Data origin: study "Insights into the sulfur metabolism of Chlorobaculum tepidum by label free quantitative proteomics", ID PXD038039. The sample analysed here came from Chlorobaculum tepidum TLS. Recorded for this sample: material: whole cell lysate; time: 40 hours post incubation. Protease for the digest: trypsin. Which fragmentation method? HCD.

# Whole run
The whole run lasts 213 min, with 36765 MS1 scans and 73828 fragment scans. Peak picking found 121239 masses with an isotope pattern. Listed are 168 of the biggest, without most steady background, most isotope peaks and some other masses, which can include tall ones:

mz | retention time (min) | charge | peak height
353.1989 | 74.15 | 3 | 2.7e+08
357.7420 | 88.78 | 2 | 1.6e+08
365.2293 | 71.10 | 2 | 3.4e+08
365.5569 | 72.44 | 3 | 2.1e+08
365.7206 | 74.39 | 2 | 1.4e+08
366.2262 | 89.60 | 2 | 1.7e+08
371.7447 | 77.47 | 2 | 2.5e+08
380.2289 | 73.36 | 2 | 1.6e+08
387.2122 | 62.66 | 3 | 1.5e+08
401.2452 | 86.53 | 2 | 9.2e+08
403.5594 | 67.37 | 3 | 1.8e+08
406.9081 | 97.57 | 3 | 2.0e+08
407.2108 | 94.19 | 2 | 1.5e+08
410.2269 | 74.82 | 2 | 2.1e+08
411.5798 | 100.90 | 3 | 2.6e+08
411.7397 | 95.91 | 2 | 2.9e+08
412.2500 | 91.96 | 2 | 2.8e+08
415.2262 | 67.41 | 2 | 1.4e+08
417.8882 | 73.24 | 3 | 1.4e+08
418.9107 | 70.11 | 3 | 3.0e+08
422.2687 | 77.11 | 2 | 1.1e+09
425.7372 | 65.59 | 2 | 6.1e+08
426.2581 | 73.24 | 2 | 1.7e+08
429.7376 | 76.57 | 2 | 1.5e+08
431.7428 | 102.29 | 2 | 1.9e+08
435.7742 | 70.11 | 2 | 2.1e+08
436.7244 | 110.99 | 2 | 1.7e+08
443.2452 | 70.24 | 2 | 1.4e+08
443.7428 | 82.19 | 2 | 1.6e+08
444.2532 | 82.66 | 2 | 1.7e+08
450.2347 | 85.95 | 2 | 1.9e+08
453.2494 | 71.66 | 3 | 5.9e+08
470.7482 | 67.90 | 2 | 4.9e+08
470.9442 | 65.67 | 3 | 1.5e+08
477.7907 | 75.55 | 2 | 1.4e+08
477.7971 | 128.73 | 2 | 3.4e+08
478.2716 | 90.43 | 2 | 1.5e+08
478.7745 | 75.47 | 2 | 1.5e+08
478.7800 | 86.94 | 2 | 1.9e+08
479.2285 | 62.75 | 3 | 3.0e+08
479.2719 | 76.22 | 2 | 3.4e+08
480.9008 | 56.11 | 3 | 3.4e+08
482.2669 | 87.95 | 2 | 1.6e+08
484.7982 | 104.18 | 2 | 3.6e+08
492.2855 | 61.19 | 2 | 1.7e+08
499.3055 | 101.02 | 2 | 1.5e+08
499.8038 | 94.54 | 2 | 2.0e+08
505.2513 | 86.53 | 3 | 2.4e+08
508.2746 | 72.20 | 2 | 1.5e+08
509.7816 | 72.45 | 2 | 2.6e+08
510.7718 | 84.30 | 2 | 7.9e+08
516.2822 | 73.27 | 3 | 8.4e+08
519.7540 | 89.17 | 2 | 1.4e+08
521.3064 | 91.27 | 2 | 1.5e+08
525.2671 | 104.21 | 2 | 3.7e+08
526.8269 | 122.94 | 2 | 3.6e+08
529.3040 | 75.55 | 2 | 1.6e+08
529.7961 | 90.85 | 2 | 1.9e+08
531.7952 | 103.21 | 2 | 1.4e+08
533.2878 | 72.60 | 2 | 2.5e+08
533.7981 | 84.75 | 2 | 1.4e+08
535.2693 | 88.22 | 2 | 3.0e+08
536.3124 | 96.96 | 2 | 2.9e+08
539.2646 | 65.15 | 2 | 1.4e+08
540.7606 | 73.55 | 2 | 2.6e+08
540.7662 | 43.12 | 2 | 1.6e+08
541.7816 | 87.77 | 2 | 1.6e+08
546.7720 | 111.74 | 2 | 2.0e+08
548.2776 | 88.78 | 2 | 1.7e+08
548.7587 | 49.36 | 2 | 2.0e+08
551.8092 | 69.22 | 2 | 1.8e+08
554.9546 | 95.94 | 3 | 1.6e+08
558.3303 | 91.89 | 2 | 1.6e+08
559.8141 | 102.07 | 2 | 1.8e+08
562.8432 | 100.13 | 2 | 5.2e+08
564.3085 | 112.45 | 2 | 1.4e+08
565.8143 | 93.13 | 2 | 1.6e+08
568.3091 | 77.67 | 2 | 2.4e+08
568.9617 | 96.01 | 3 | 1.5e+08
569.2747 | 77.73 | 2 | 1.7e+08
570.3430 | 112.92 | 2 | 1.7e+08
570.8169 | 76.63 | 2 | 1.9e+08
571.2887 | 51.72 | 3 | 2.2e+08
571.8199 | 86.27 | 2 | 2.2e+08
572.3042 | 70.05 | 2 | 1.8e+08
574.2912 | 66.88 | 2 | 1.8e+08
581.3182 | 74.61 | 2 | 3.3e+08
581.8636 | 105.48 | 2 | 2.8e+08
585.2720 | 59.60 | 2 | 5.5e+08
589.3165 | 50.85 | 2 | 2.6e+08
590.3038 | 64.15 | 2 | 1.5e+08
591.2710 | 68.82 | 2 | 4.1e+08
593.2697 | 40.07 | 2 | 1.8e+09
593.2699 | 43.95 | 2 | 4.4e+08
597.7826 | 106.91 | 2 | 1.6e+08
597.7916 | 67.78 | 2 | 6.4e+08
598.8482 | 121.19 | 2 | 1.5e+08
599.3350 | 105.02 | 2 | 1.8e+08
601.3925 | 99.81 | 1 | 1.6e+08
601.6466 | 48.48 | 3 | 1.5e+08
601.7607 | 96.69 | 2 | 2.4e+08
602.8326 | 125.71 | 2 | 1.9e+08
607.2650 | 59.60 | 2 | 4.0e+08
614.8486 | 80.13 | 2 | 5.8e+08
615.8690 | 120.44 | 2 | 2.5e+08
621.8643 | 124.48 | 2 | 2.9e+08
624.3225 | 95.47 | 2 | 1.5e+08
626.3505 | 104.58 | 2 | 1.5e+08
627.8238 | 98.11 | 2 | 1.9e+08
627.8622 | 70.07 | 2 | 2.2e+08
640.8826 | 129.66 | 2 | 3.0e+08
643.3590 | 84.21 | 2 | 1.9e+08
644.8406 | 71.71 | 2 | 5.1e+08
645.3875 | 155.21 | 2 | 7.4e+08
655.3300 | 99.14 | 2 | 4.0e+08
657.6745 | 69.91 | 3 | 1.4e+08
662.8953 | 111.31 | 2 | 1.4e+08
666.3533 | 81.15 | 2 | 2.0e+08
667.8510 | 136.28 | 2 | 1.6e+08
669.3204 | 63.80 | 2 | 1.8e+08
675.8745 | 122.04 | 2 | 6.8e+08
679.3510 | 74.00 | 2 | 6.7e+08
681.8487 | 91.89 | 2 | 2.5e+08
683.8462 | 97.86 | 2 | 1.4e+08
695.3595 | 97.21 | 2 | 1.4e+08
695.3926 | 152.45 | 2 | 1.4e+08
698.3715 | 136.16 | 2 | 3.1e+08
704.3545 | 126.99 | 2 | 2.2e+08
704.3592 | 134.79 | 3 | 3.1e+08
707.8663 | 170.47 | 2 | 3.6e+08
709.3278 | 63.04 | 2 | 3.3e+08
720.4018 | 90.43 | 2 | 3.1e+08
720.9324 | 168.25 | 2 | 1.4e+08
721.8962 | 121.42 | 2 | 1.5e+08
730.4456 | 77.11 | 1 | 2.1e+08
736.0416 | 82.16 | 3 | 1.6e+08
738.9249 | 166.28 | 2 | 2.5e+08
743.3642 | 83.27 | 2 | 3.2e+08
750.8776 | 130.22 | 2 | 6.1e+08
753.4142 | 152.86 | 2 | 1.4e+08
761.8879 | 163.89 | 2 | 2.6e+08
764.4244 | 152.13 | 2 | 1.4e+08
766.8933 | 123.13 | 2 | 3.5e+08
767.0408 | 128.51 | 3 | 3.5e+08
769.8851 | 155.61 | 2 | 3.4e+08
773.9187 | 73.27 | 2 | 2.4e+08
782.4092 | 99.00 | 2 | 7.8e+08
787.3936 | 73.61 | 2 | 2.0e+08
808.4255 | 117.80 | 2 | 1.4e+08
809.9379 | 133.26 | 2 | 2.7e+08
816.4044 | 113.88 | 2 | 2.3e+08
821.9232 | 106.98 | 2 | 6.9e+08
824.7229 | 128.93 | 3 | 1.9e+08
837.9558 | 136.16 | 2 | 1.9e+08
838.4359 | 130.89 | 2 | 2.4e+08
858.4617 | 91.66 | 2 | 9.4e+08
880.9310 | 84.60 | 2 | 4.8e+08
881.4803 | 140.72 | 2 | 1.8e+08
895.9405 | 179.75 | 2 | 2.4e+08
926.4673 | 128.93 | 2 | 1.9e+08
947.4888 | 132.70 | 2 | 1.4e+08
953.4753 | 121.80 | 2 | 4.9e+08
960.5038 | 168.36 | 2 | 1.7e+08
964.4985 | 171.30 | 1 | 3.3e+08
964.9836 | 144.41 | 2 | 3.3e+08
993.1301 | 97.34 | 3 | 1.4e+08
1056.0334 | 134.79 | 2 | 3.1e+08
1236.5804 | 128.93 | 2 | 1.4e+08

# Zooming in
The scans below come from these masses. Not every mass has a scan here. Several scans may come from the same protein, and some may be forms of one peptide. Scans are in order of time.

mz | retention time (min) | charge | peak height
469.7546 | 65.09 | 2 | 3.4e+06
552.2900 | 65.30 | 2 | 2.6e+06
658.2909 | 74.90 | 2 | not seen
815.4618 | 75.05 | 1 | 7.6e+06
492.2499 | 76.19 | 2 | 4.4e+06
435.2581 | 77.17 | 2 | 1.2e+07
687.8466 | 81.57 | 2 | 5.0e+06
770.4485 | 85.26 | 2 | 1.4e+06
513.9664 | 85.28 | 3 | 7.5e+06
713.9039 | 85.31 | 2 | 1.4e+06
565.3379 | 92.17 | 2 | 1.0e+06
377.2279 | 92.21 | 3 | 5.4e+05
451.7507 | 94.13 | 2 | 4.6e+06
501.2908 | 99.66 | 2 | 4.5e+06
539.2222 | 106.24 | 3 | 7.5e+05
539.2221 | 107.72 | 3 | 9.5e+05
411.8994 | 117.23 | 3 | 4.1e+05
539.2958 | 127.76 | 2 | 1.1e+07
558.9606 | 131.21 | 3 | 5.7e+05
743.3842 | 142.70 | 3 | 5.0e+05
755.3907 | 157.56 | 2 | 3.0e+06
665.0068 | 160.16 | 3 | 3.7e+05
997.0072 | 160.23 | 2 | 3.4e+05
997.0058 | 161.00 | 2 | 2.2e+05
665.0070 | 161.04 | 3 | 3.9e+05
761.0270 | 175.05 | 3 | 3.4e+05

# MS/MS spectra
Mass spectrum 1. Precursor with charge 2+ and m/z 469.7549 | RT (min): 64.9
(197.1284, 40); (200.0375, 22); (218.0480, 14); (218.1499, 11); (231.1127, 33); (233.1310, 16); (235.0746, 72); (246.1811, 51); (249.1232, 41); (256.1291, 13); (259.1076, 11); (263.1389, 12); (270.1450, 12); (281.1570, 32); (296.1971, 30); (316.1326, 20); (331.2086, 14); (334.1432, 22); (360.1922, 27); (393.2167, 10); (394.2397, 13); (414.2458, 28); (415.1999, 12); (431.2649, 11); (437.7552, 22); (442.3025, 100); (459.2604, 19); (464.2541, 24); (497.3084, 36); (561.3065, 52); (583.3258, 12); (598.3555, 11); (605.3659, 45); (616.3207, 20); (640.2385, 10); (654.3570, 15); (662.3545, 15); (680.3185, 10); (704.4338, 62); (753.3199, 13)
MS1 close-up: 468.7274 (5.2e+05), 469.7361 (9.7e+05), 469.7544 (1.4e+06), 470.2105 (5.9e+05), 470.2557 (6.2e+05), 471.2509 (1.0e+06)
Best candidate: SM(+15.99)VYPVVK (high, 99%)
Fragment ions: 442.3025 y_4; 235.0746 b_2; 704.4338 y_6; 246.1811 y_2; 605.3659 y_5; 296.1971 int PVV; 360.1922 int VYP; 437.7552 prec-CH4SO²⁺; 334.1432 b_3; 316.1326 b_3-H2O; 459.2604 int VYPV; 270.1450 b_3-CH4SO

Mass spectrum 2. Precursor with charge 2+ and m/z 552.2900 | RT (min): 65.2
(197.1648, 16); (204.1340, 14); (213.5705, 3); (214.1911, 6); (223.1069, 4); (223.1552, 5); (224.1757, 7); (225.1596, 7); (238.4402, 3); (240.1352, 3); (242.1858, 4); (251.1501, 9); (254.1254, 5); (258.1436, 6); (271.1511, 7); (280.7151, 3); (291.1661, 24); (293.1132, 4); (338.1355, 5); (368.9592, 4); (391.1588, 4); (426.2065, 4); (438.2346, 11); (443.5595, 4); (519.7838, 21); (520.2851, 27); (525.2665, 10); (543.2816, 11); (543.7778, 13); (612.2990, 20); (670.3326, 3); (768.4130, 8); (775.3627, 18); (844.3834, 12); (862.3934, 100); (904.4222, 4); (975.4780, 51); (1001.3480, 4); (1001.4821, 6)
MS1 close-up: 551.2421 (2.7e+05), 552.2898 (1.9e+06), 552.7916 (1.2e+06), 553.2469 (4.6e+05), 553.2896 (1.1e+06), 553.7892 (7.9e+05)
Best candidate: KLSYSSFSGK (high, 99%)
Fragment ions: 862.3934 y_8; 975.4780 y_9; 291.1661 y_3; 612.2990 y_6; 775.3627 y_7; 204.1340 y_2; 543.7778 prec-NH3²⁺; 844.3834 y_8-H2O; 543.2816 prec-H2O²⁺; 438.2346 y_4; 525.2665 y_5; 224.1757 b_2-H2O; 225.1596 b_2-NH3; 214.1911 a_2; 338.1355 int SYS; 242.1858 b_2

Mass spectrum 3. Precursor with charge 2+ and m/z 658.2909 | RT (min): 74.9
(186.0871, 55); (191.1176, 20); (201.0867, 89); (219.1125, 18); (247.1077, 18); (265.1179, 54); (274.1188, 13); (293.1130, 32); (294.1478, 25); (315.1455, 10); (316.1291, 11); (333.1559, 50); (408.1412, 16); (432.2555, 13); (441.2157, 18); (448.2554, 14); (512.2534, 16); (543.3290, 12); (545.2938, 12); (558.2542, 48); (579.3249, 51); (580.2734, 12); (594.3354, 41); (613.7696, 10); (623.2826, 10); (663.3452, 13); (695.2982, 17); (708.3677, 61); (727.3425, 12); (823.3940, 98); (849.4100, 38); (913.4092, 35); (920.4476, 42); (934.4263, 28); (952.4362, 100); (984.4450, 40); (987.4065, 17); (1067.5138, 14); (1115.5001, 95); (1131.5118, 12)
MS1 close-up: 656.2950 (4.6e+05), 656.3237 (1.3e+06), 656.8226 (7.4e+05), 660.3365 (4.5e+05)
Best candidate: AEYEDEFREK (high, 99%)
Fragment ions: 952.4362 y_7; 823.3940 y_6; 1115.5001 y_8; 201.0867 b_2; 708.3677 y_5; 265.1179 int EY-CO; 579.3249 y_4; 558.2542 y_8²⁺; 293.1130 int EY; 934.4263 y_7-H2O; 408.1412 int YED; 432.2555 y_3; 613.7696 y_9-H2O²⁺

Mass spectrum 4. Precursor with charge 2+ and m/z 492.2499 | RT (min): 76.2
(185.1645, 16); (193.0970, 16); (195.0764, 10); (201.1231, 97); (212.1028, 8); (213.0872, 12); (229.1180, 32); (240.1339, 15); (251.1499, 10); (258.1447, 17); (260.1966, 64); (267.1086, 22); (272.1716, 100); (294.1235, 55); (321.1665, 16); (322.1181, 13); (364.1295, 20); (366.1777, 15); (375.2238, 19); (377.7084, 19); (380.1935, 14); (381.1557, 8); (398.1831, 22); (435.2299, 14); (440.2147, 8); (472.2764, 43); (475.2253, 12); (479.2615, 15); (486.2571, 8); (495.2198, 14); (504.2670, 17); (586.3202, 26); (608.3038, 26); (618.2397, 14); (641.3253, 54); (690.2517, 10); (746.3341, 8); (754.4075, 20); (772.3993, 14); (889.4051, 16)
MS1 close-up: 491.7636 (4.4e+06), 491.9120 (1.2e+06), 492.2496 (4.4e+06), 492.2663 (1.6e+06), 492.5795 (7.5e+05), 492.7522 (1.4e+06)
Best candidate: NPWNPDIK (high, 99%)
Fragment ions: 260.1966 y_2; 472.2764 y_4; 586.3202 y_5; 398.1831 b_3; 375.2238 y_3; 772.3993 y_6; 435.2299 y_7²⁺; 195.0764 b_2-NH3; 212.1028 b_2; 381.1557 b_3-NH3; 440.2147 int NPDI
Likely interfering peptide: DLIHEVEK/2 at m/z 491.76, with 229.1180 b_2; 479.2615 b_4; 504.2670 y_4; 608.3038 b_5; 641.3253 y_5; 754.4075 y_6

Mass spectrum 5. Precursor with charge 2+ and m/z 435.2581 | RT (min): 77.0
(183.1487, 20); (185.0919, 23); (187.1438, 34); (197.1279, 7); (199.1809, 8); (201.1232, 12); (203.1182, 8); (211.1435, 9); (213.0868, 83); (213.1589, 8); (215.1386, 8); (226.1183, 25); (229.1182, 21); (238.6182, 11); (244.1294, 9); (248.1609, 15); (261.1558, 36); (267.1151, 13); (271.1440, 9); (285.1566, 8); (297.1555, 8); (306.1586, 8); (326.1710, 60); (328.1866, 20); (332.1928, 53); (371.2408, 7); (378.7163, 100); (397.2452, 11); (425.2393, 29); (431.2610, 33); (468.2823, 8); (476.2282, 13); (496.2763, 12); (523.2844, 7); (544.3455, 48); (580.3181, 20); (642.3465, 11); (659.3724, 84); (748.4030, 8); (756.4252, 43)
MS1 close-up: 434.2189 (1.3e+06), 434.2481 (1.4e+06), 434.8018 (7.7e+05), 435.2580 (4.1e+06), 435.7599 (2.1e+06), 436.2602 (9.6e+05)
Best candidate: LPDIVANK (high, 99%)
Fragment ions: 378.7163 y_7²⁺; 659.3724 y_6; 213.0868 int PD; 326.1710 b_3; 332.1928 y_3; 544.3455 y_5; 756.4252 y_7; 261.1558 y_2; 431.2610 y_4; 425.2393 int PDIV; 185.0919 int PD-CO; 229.1182 int DI; 183.1487 a_2; 328.1866 int DIV; 201.1232 int DI-CO; 496.2763 int PDIVA; 642.3465 y_6-NH3; 211.1435 b_2; 244.1294 y_2-NH3; 213.1589 int IV; 285.1566 int VAN

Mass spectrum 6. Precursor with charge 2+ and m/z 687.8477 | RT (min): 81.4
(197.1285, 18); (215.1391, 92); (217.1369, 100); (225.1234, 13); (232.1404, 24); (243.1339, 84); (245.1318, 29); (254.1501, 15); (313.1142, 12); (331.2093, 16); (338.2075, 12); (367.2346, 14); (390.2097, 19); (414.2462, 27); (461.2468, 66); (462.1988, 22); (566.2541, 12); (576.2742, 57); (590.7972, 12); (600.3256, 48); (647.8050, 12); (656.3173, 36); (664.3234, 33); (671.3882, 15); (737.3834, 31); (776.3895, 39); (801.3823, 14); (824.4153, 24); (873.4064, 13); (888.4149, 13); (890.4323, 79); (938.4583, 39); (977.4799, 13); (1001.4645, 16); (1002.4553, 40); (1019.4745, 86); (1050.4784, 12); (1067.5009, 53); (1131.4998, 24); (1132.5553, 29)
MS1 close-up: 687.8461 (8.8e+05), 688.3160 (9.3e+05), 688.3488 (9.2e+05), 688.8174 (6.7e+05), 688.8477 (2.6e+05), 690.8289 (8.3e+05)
Best candidate: ELIENSIDAGASR (high, 99%)
Fragment ions: 215.1391 a_2; 1019.4745 y_10; 243.1339 b_2; 890.4323 y_9; 461.2468 y_5; 576.2742 y_6; 1002.4553 y_10-NH3; 776.3895 y_8; 1132.5553 y_11; 390.2097 y_4; 1001.4645 y_10-H2O; 225.1234 b_2-H2O; 873.4064 y_9-NH3; 338.2075 b_3-H2O

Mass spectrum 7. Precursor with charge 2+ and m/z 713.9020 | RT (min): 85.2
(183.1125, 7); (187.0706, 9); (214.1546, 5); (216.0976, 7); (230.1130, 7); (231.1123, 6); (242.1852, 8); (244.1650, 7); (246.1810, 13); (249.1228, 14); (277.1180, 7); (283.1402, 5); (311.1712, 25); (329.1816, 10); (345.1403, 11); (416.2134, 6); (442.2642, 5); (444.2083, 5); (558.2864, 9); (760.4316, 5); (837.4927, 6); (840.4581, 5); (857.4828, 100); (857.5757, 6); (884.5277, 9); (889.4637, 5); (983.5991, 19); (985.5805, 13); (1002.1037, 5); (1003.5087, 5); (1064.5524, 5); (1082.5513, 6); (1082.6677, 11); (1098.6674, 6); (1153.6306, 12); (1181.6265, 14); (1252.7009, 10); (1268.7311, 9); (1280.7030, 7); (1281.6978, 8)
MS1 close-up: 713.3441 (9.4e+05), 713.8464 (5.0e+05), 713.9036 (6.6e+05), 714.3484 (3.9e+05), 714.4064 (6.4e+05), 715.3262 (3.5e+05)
Best candidate: SAGEVVQRPASVVK (high, 99%)
Fragment ions: 983.5991 y_9; 1181.6265 b_12; 246.1810 y_2; 1153.6306 a_12; 1082.6677 y_10; 345.1403 b_4; 1252.7009 a_13; 1268.7311 y_12; 884.5277 y_8; 1281.6978 b_13+i; 1280.7030 b_13; 216.0976 b_3; 1082.5513 b_11; 416.2134 a_5; 1064.5524 b_11-H2O; 444.2083 b_5

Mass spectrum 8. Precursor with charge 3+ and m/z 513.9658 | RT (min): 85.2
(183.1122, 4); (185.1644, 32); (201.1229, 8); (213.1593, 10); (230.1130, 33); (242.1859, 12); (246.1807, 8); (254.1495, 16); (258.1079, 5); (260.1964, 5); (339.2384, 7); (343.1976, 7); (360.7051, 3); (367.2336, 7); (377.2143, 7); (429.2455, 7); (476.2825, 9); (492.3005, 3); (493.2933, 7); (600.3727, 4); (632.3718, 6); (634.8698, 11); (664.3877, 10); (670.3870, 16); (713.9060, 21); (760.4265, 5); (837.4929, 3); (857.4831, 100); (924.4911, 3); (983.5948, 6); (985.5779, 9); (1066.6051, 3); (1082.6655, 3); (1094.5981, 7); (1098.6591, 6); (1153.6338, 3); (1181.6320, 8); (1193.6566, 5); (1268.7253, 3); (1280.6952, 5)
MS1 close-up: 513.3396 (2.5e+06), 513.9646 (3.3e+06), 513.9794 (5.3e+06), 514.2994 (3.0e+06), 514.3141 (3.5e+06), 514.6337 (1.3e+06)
Relative to scan 7, the neutral mass is about 113.09 Da heavier. The two peak together, so the shorter may have broken off the longer in the ion source. The peaks in common include scan 7's y_2, y_9, y_10 and y_12.
Best candidate: ISAGEVVQRPASVVK (high, 99%)
Fragment ions: 713.9060 y_14²⁺; 670.3870 y_13²⁺; 254.1495 b_3-H2O; 634.8698 y_12²⁺; 246.1807 y_2; 201.1229 b_2; 983.5948 y_9; 258.1079 int AGE; 600.3727 y_6; 183.1122 b_2-H2O; 492.3005 y_9²⁺; 1268.7253 y_12; 1082.6655 y_10
Likely interfering peptide: IVTQLKPGAGVVTTR/3 at m/z 513.98, with 213.1593 b_2; 377.2143 y_3; 476.2825 y_4; 632.3718 y_6; 760.4265 y_8; 857.4831 y_9; 985.5779 y_10; 1098.6591 y_11

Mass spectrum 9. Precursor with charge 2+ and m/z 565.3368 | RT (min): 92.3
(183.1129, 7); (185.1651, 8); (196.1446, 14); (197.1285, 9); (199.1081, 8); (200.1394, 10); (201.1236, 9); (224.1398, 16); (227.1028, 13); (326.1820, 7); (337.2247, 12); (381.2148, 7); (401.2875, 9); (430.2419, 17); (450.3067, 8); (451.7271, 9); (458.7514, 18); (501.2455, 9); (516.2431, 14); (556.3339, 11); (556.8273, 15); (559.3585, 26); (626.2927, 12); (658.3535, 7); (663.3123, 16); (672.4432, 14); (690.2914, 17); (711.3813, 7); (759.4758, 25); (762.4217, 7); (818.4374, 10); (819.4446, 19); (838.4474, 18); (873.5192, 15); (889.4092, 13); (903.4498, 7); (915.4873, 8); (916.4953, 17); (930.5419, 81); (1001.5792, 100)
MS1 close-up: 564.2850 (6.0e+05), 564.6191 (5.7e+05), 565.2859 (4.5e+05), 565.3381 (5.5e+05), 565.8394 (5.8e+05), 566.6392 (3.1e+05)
Best candidate: KAGNSLGTLLR (high, 99%)
Fragment ions: 1001.5792 y_10; 930.5419 y_9; 559.3585 y_5; 759.4758 y_7; 556.8273 prec-NH3²⁺; 873.5192 y_8; 672.4432 y_6; 556.3339 prec-H2O²⁺; 200.1394 b_2; 201.1236 int SL; 401.2875 y_3; 711.3813 b_8-H2O; 183.1129 b_2-NH3

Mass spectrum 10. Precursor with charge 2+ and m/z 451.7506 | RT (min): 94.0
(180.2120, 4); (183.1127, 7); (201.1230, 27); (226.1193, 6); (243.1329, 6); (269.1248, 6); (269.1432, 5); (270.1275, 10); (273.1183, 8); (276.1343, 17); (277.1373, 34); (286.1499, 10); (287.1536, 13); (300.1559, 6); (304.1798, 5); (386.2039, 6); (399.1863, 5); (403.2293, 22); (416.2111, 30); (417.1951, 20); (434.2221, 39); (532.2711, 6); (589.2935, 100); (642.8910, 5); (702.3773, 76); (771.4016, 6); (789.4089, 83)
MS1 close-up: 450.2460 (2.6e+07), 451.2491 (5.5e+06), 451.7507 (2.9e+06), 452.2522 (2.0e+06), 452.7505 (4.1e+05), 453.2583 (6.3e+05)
Best candidate: LSLGELDR (high, 99%)
Fragment ions: 589.2935 y_5; 789.4089 y_7; 702.3773 y_6; 201.1230 b_2; 403.2293 y_3; 273.1183 y_2-NH3; 183.1127 b_2-H2O; 771.4016 y_7-H2O; 386.2039 y_3-NH3; 300.1559 int LGE; 243.1329 int EL; 532.2711 y_4

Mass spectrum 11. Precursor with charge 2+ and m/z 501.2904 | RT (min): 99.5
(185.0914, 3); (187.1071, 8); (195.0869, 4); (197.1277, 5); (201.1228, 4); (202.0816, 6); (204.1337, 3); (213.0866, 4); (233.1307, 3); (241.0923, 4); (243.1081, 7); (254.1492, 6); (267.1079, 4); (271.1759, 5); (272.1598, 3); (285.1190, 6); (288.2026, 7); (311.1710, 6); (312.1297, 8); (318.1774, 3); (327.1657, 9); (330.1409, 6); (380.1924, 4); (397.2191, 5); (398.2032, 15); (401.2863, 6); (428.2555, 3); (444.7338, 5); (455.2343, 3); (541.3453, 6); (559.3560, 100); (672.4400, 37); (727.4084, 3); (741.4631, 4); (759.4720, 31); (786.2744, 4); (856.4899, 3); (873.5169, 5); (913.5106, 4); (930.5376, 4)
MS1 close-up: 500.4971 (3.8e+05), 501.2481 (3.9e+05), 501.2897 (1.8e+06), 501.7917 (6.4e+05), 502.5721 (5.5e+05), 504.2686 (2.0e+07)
Relative to scan 9, this peptide measures about 128.09 Da lighter. Shared peaks include scan 9's y_3, y_5, y_6, y_7, y_8 and y_9.
Best candidate: AGNSLGTLLR (high, 99%)
Fragment ions: 559.3560 y_5; 672.4400 y_6; 759.4720 y_7; 312.1297 b_4-H2O; 288.2026 y_2; 243.1081 b_3; 330.1409 b_4; 254.1492 int LGT-H2O; 401.2863 y_3; 202.0816 int NS; 541.3453 y_5-H2O; 271.1759 y_2-NH3; 873.5169 y_8; 913.5106 y_9-NH3; 201.1228 int SL; 741.4631 y_7-H2O; 930.5376 y_9; 272.1598 int LGT; 428.2555 y_8-H2O²⁺; 856.4899 y_8-NH3

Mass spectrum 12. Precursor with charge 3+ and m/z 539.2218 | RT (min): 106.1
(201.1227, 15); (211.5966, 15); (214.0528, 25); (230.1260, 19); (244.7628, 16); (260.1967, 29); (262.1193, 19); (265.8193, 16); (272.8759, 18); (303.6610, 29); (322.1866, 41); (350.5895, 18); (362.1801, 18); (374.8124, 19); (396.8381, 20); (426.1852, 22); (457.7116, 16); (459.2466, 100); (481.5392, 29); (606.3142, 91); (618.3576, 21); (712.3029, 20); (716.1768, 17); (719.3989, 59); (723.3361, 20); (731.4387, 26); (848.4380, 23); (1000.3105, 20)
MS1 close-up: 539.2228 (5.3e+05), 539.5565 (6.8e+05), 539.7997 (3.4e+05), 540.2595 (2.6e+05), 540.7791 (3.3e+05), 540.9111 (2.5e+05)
Best candidate: M(+15.99)M(+15.99)NDDEELFHFR (fairly high, 90%)
Fragment ions: 459.2466 y_3; 606.3142 y_4; 719.3989 y_5; 322.1866 y_2; 303.6610 y_4²⁺; 848.4380 y_6; 230.1260 y_3²⁺

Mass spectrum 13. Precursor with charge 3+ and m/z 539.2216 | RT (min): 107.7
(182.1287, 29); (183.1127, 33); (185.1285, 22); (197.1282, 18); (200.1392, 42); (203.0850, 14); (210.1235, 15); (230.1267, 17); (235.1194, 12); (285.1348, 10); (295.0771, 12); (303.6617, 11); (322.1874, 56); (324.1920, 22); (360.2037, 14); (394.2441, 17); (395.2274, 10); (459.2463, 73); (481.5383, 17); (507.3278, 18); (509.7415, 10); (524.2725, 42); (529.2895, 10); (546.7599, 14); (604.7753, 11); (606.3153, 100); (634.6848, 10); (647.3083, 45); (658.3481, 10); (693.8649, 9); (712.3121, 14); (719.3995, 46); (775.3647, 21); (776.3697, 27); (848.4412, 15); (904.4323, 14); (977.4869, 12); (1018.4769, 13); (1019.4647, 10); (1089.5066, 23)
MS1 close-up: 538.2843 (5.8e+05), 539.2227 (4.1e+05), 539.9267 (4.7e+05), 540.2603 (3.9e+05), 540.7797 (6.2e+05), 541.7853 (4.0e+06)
Same precursor as scan 12, but 2 min later. Recurring here: scan 12's y_2, y_3, y_3²⁺, y_4, y_4²⁺, y_5 and y_6.
Best candidate: M(+15.99)M(+15.99)NDDEELFHFR (high, 99%)
Fragment ions: 606.3153 y_4; 459.2463 y_3; 322.1874 y_2; 719.3995 y_5; 230.1267 y_3²⁺; 848.4412 y_6; 360.2037 y_5²⁺; 546.7599 y_8²⁺; 295.0771 b_2; 977.4869 y_7; 303.6617 y_4²⁺; 285.1348 int FH

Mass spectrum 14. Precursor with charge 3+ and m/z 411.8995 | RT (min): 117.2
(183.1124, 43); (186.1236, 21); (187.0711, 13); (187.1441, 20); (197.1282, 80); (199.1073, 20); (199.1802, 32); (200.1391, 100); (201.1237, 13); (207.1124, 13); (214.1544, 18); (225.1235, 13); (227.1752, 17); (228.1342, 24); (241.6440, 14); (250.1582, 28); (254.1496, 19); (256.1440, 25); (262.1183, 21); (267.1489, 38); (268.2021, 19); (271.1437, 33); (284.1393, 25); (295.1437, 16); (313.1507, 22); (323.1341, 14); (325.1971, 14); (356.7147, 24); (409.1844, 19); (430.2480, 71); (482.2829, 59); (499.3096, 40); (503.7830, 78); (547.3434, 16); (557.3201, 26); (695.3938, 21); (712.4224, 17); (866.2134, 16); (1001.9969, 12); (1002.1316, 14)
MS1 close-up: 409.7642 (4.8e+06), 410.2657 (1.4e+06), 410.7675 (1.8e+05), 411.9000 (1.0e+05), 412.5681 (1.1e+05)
Best candidate: NLFFNVPARR (fairly high, 90%)
Fragment ions: 200.1391 a_2; 197.1282 int VP; 503.7830 y_8²⁺; 430.2480 y_7²⁺; 482.2829 y_4-NH3; 499.3096 y_4; 267.1489 int FF-CO; 250.1582 y_4²⁺; 356.7147 y_6²⁺; 228.1342 b_2; 262.1183 int FN; 695.3938 y_6-NH3; 409.1844 int FFN; 712.4224 y_6; 295.1437 int FF; 241.6440 y_4-NH3²⁺; 325.1971 int PAR

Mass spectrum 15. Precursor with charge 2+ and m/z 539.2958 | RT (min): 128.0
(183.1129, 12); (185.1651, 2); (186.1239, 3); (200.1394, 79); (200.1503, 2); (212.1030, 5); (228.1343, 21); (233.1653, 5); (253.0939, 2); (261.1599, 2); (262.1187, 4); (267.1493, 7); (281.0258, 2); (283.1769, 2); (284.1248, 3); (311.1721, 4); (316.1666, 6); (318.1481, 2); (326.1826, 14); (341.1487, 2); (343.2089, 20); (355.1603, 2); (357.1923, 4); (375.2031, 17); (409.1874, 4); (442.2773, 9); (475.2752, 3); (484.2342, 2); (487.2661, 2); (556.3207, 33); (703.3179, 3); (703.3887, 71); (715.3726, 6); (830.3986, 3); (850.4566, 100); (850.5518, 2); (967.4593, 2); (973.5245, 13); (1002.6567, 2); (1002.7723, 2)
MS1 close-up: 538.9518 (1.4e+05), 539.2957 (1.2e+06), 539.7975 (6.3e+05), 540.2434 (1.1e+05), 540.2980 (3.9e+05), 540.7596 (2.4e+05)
Relative to scan 14, the neutral mass is about 156.10 Da lighter. The peaks in common include that scan's b_2. Shifted by that mass: that scan's y_4 to 343.2089 (y_3 here), y_6 to 556.3207 (y_5 here).
Best candidate: NLFFNVPAR (high, 99%)
Fragment ions: 850.4566 y_7; 200.1394 a_2; 703.3887 y_6; 556.3207 y_5; 228.1343 b_2; 343.2089 y_3; 375.2031 b_3; 326.1826 y_3-NH3; 442.2773 y_4; 233.1653 int LF-CO; 357.1923 b_3-H2O; 409.1874 int FFN; 262.1187 int FN; 311.1721 int NVP; 261.1599 int LF

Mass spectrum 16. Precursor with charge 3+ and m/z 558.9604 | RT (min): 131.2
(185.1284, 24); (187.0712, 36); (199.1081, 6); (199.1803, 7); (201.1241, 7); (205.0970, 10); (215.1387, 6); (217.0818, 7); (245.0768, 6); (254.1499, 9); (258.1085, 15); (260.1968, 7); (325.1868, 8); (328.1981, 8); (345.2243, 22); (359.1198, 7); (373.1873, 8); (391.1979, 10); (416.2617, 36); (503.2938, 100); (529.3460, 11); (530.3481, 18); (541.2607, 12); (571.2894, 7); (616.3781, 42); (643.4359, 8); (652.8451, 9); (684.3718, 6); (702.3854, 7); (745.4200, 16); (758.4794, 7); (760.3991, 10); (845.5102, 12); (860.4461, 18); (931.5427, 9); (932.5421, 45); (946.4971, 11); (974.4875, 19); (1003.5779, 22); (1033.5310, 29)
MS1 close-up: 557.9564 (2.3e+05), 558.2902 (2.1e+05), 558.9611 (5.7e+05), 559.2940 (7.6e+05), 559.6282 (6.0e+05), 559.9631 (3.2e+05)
Best candidate: GEALASISSVSHFELK (fairly high, 90%)
Fragment ions: 187.0712 b_2; 1033.5310 y_9; 258.1085 b_3; 946.4971 y_8; 760.3991 y_6; 652.8451 y_12²⁺; 260.1968 y_2

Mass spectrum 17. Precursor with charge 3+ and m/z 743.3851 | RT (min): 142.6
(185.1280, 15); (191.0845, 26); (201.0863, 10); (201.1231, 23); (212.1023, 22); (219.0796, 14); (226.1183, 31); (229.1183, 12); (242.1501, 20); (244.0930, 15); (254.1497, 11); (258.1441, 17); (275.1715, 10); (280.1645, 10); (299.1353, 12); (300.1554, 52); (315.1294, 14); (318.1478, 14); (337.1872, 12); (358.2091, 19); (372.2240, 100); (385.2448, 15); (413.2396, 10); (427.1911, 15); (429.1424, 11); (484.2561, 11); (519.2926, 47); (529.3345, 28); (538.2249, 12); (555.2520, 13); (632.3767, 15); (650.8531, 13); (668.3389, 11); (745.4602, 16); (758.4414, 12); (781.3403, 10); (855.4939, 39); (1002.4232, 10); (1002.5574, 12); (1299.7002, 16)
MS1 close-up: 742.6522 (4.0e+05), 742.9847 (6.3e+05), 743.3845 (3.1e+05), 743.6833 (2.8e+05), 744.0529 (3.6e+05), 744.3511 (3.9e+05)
Best candidate: AIDIMNEAAPNSQQLLFPQK (fairly high, 90%)
Fragment ions: 372.2240 y_3; 300.1554 b_3; 519.2926 y_4; 258.1441 y_2-NH3; 1299.7002 y_11; 745.4602 y_6; 427.1911 int PNSQ; 385.2448 a_4; 632.3767 y_5; 185.1280 b_2; 315.1294 int NEA; 555.2520 int PNSQQ; 299.1353 int PNS; 668.3389 int PNSQQL; 413.2396 b_4; 275.1715 y_2

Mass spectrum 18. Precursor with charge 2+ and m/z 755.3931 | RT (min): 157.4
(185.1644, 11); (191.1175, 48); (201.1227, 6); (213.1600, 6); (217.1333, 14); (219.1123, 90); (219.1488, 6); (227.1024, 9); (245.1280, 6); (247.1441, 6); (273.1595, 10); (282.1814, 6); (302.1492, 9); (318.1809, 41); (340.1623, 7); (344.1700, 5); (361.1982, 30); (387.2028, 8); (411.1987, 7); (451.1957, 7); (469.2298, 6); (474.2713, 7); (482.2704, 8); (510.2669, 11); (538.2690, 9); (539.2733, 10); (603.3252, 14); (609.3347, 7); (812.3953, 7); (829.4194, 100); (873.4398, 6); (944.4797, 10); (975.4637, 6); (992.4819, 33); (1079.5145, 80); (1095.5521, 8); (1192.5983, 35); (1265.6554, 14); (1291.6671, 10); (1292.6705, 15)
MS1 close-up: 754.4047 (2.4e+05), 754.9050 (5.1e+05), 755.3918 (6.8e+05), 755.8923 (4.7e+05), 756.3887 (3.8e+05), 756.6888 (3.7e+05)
Best candidate: AFVLSYPEIEWR (high, 99%)
Fragment ions: 829.4194 y_6; 219.1123 b_2; 1079.5145 y_8; 191.1175 a_2; 318.1809 b_3; 1192.5983 y_9; 992.4819 y_7; 361.1982 y_2; 1292.6705 y_10+i; 603.3252 y_4; 185.1644 int VL-CO; 1291.6671 y_10; 227.1024 int PE; 812.3953 y_6-NH3; 469.2298 int PEIE; 975.4637 y_7-NH3; 213.1600 int VL; 247.1441 int FV; 201.1227 int LS; 219.1488 int FV-CO; 344.1700 y_2-NH3

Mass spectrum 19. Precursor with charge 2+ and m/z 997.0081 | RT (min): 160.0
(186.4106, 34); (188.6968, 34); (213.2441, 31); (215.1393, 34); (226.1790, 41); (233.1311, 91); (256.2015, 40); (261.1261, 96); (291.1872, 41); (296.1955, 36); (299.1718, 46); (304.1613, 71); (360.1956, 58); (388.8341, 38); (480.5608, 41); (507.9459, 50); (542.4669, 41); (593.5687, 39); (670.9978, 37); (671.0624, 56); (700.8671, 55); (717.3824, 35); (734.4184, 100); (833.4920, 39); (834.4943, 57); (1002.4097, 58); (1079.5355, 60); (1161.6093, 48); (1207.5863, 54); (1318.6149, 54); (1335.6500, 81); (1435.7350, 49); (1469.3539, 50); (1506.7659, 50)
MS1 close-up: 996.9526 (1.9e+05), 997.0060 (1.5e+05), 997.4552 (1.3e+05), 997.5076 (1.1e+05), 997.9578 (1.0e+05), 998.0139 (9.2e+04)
Best candidate: M(+15.99)LVQAVQQAYGELLEER (fairly high, 90%)
Fragment ions: 261.1261 b_2; 233.1311 a_2; 1335.6500 y_11; 304.1613 y_2; 1079.5355 y_9; 360.1956 b_3; 1318.6149 y_11-NH3; 1207.5863 y_10; 299.1718 int VQA; 296.1955 b_3-CH4SO

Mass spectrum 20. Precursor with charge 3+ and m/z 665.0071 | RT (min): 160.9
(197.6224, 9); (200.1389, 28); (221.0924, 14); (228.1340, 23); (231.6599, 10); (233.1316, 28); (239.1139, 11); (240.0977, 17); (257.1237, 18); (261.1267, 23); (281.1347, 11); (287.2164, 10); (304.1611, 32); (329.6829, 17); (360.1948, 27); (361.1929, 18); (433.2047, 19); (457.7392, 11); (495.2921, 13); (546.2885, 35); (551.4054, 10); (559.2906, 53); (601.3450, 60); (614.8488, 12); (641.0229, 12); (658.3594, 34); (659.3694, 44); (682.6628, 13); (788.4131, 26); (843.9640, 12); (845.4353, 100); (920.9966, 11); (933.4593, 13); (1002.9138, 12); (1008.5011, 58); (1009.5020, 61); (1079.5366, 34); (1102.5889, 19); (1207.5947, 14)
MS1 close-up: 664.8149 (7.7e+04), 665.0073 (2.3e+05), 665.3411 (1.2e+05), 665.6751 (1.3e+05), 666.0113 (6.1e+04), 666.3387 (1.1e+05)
The same neutral mass as scan 19, in a different charge state. Recurring here: that scan's b_2, b_3, y_2, y_9 and y_10.
Best candidate: M(+15.99)LVQAVQQAYGELLEER (high, 99%)
Fragment ions: 845.4353 y_7; 1009.5020 y_8+i; 1008.5011 y_8; 559.2906 b_5; 659.3694 y_5; 546.2885 y_4; 658.3594 b_6; 1079.5366 y_9; 304.1611 y_2; 233.1316 a_2; 200.1389 int VQ-CO; 360.1948 b_3; 788.4131 y_6; 261.1267 b_2; 228.1340 int VQ; 433.2047 y_3; 257.1237 int QQ; 1207.5947 y_10; 221.0924 int YG; 495.2921 b_5-CH4SO

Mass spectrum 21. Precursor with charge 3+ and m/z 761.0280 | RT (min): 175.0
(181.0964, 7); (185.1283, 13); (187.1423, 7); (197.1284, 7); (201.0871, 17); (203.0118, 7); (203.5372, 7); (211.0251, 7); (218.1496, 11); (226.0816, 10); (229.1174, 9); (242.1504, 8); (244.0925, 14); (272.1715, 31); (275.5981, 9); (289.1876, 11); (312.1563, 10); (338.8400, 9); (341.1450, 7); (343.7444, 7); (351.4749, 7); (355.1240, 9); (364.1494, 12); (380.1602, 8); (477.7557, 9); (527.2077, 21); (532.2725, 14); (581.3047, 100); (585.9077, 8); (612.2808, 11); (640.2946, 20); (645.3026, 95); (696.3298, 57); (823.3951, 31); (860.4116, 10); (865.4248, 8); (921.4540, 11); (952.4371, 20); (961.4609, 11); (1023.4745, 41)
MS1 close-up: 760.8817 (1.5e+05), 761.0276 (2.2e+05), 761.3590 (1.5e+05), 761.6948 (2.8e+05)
Best candidate: DGAEATILQDMIAEYQENAAK (fairly high, 90%)
Fragment ions: 1023.4745 y_9; 823.3951 y_7; 527.2077 b_6-H2O; 952.4371 y_8; 640.2946 b_7-H2O; 532.2725 y_5; 244.0925 b_3; 364.1494 int AEY; 218.1496 y_2; 289.1876 y_3; 860.4116 y_15-NH3²⁺; 226.0816 b_3-H2O; 355.1240 b_4-H2O

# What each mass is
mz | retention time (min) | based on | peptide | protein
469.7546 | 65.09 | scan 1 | SM(+15.99)VYPVVK | mutL
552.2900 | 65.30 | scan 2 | KLSYSSFSGK | mutL
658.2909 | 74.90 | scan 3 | AEYEDEFREK | dsrM
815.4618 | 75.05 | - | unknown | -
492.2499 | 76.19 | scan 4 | NPWNPDIK | dsrM
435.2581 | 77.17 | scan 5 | LPDIVANK | mutL
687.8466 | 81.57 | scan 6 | ELIENSIDAGASR | mutL
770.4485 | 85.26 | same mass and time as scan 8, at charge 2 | ISAGEVVQRPASVVK | mutL
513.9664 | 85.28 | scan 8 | ISAGEVVQRPASVVK | mutL
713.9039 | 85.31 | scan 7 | SAGEVVQRPASVVK | mutL
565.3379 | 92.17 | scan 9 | KAGNSLGTLLR | mutL
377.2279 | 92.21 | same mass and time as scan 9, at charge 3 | KAGNSLGTLLR | mutL
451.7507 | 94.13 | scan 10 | LSLGELDR | mutL
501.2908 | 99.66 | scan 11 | AGNSLGTLLR | mutL
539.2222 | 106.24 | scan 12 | M(+15.99)M(+15.99)NDDEELFHFR | mutL
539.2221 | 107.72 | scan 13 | M(+15.99)M(+15.99)NDDEELFHFR | mutL
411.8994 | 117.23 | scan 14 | NLFFNVPARR | mutL
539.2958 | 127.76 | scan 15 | NLFFNVPAR | mutL
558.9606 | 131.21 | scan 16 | GEALASISSVSHFELK | mutL
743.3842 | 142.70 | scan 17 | AIDIMNEAAPNSQQLLFPQK | mutL
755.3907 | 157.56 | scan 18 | AFVLSYPEIEWR | mutL
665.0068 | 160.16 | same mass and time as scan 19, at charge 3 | M(+15.99)LVQAVQQAYGELLEER | mutL
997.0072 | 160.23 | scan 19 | M(+15.99)LVQAVQQAYGELLEER | mutL
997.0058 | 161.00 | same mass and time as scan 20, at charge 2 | M(+15.99)LVQAVQQAYGELLEER | mutL
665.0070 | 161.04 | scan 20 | M(+15.99)LVQAVQQAYGELLEER | mutL
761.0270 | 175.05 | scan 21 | DGAEATILQDMIAEYQENAAK | mutL

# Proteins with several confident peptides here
- Scans 1, 2, 5, 6, 7, 8, 9, 10, 11, 12, 13, 14, 15, 16, 17, 18, 19, 20 and 21: 17 peptides of DNA mismatch repair protein MutL (mutL, Q8KAX3). These scans cover residues 7-42, 97-112, 115-125, 149-158, 177-200, 262-278, 315-322, 357-366, 473-492, 536-556 and 612-619 of its 624 residues.
- Scans 3 and 4: 2 peptides of DsrM protein (dsrM, Q8KAB9). These scans cover residues 299-306 and 311-320 of its 331 residues.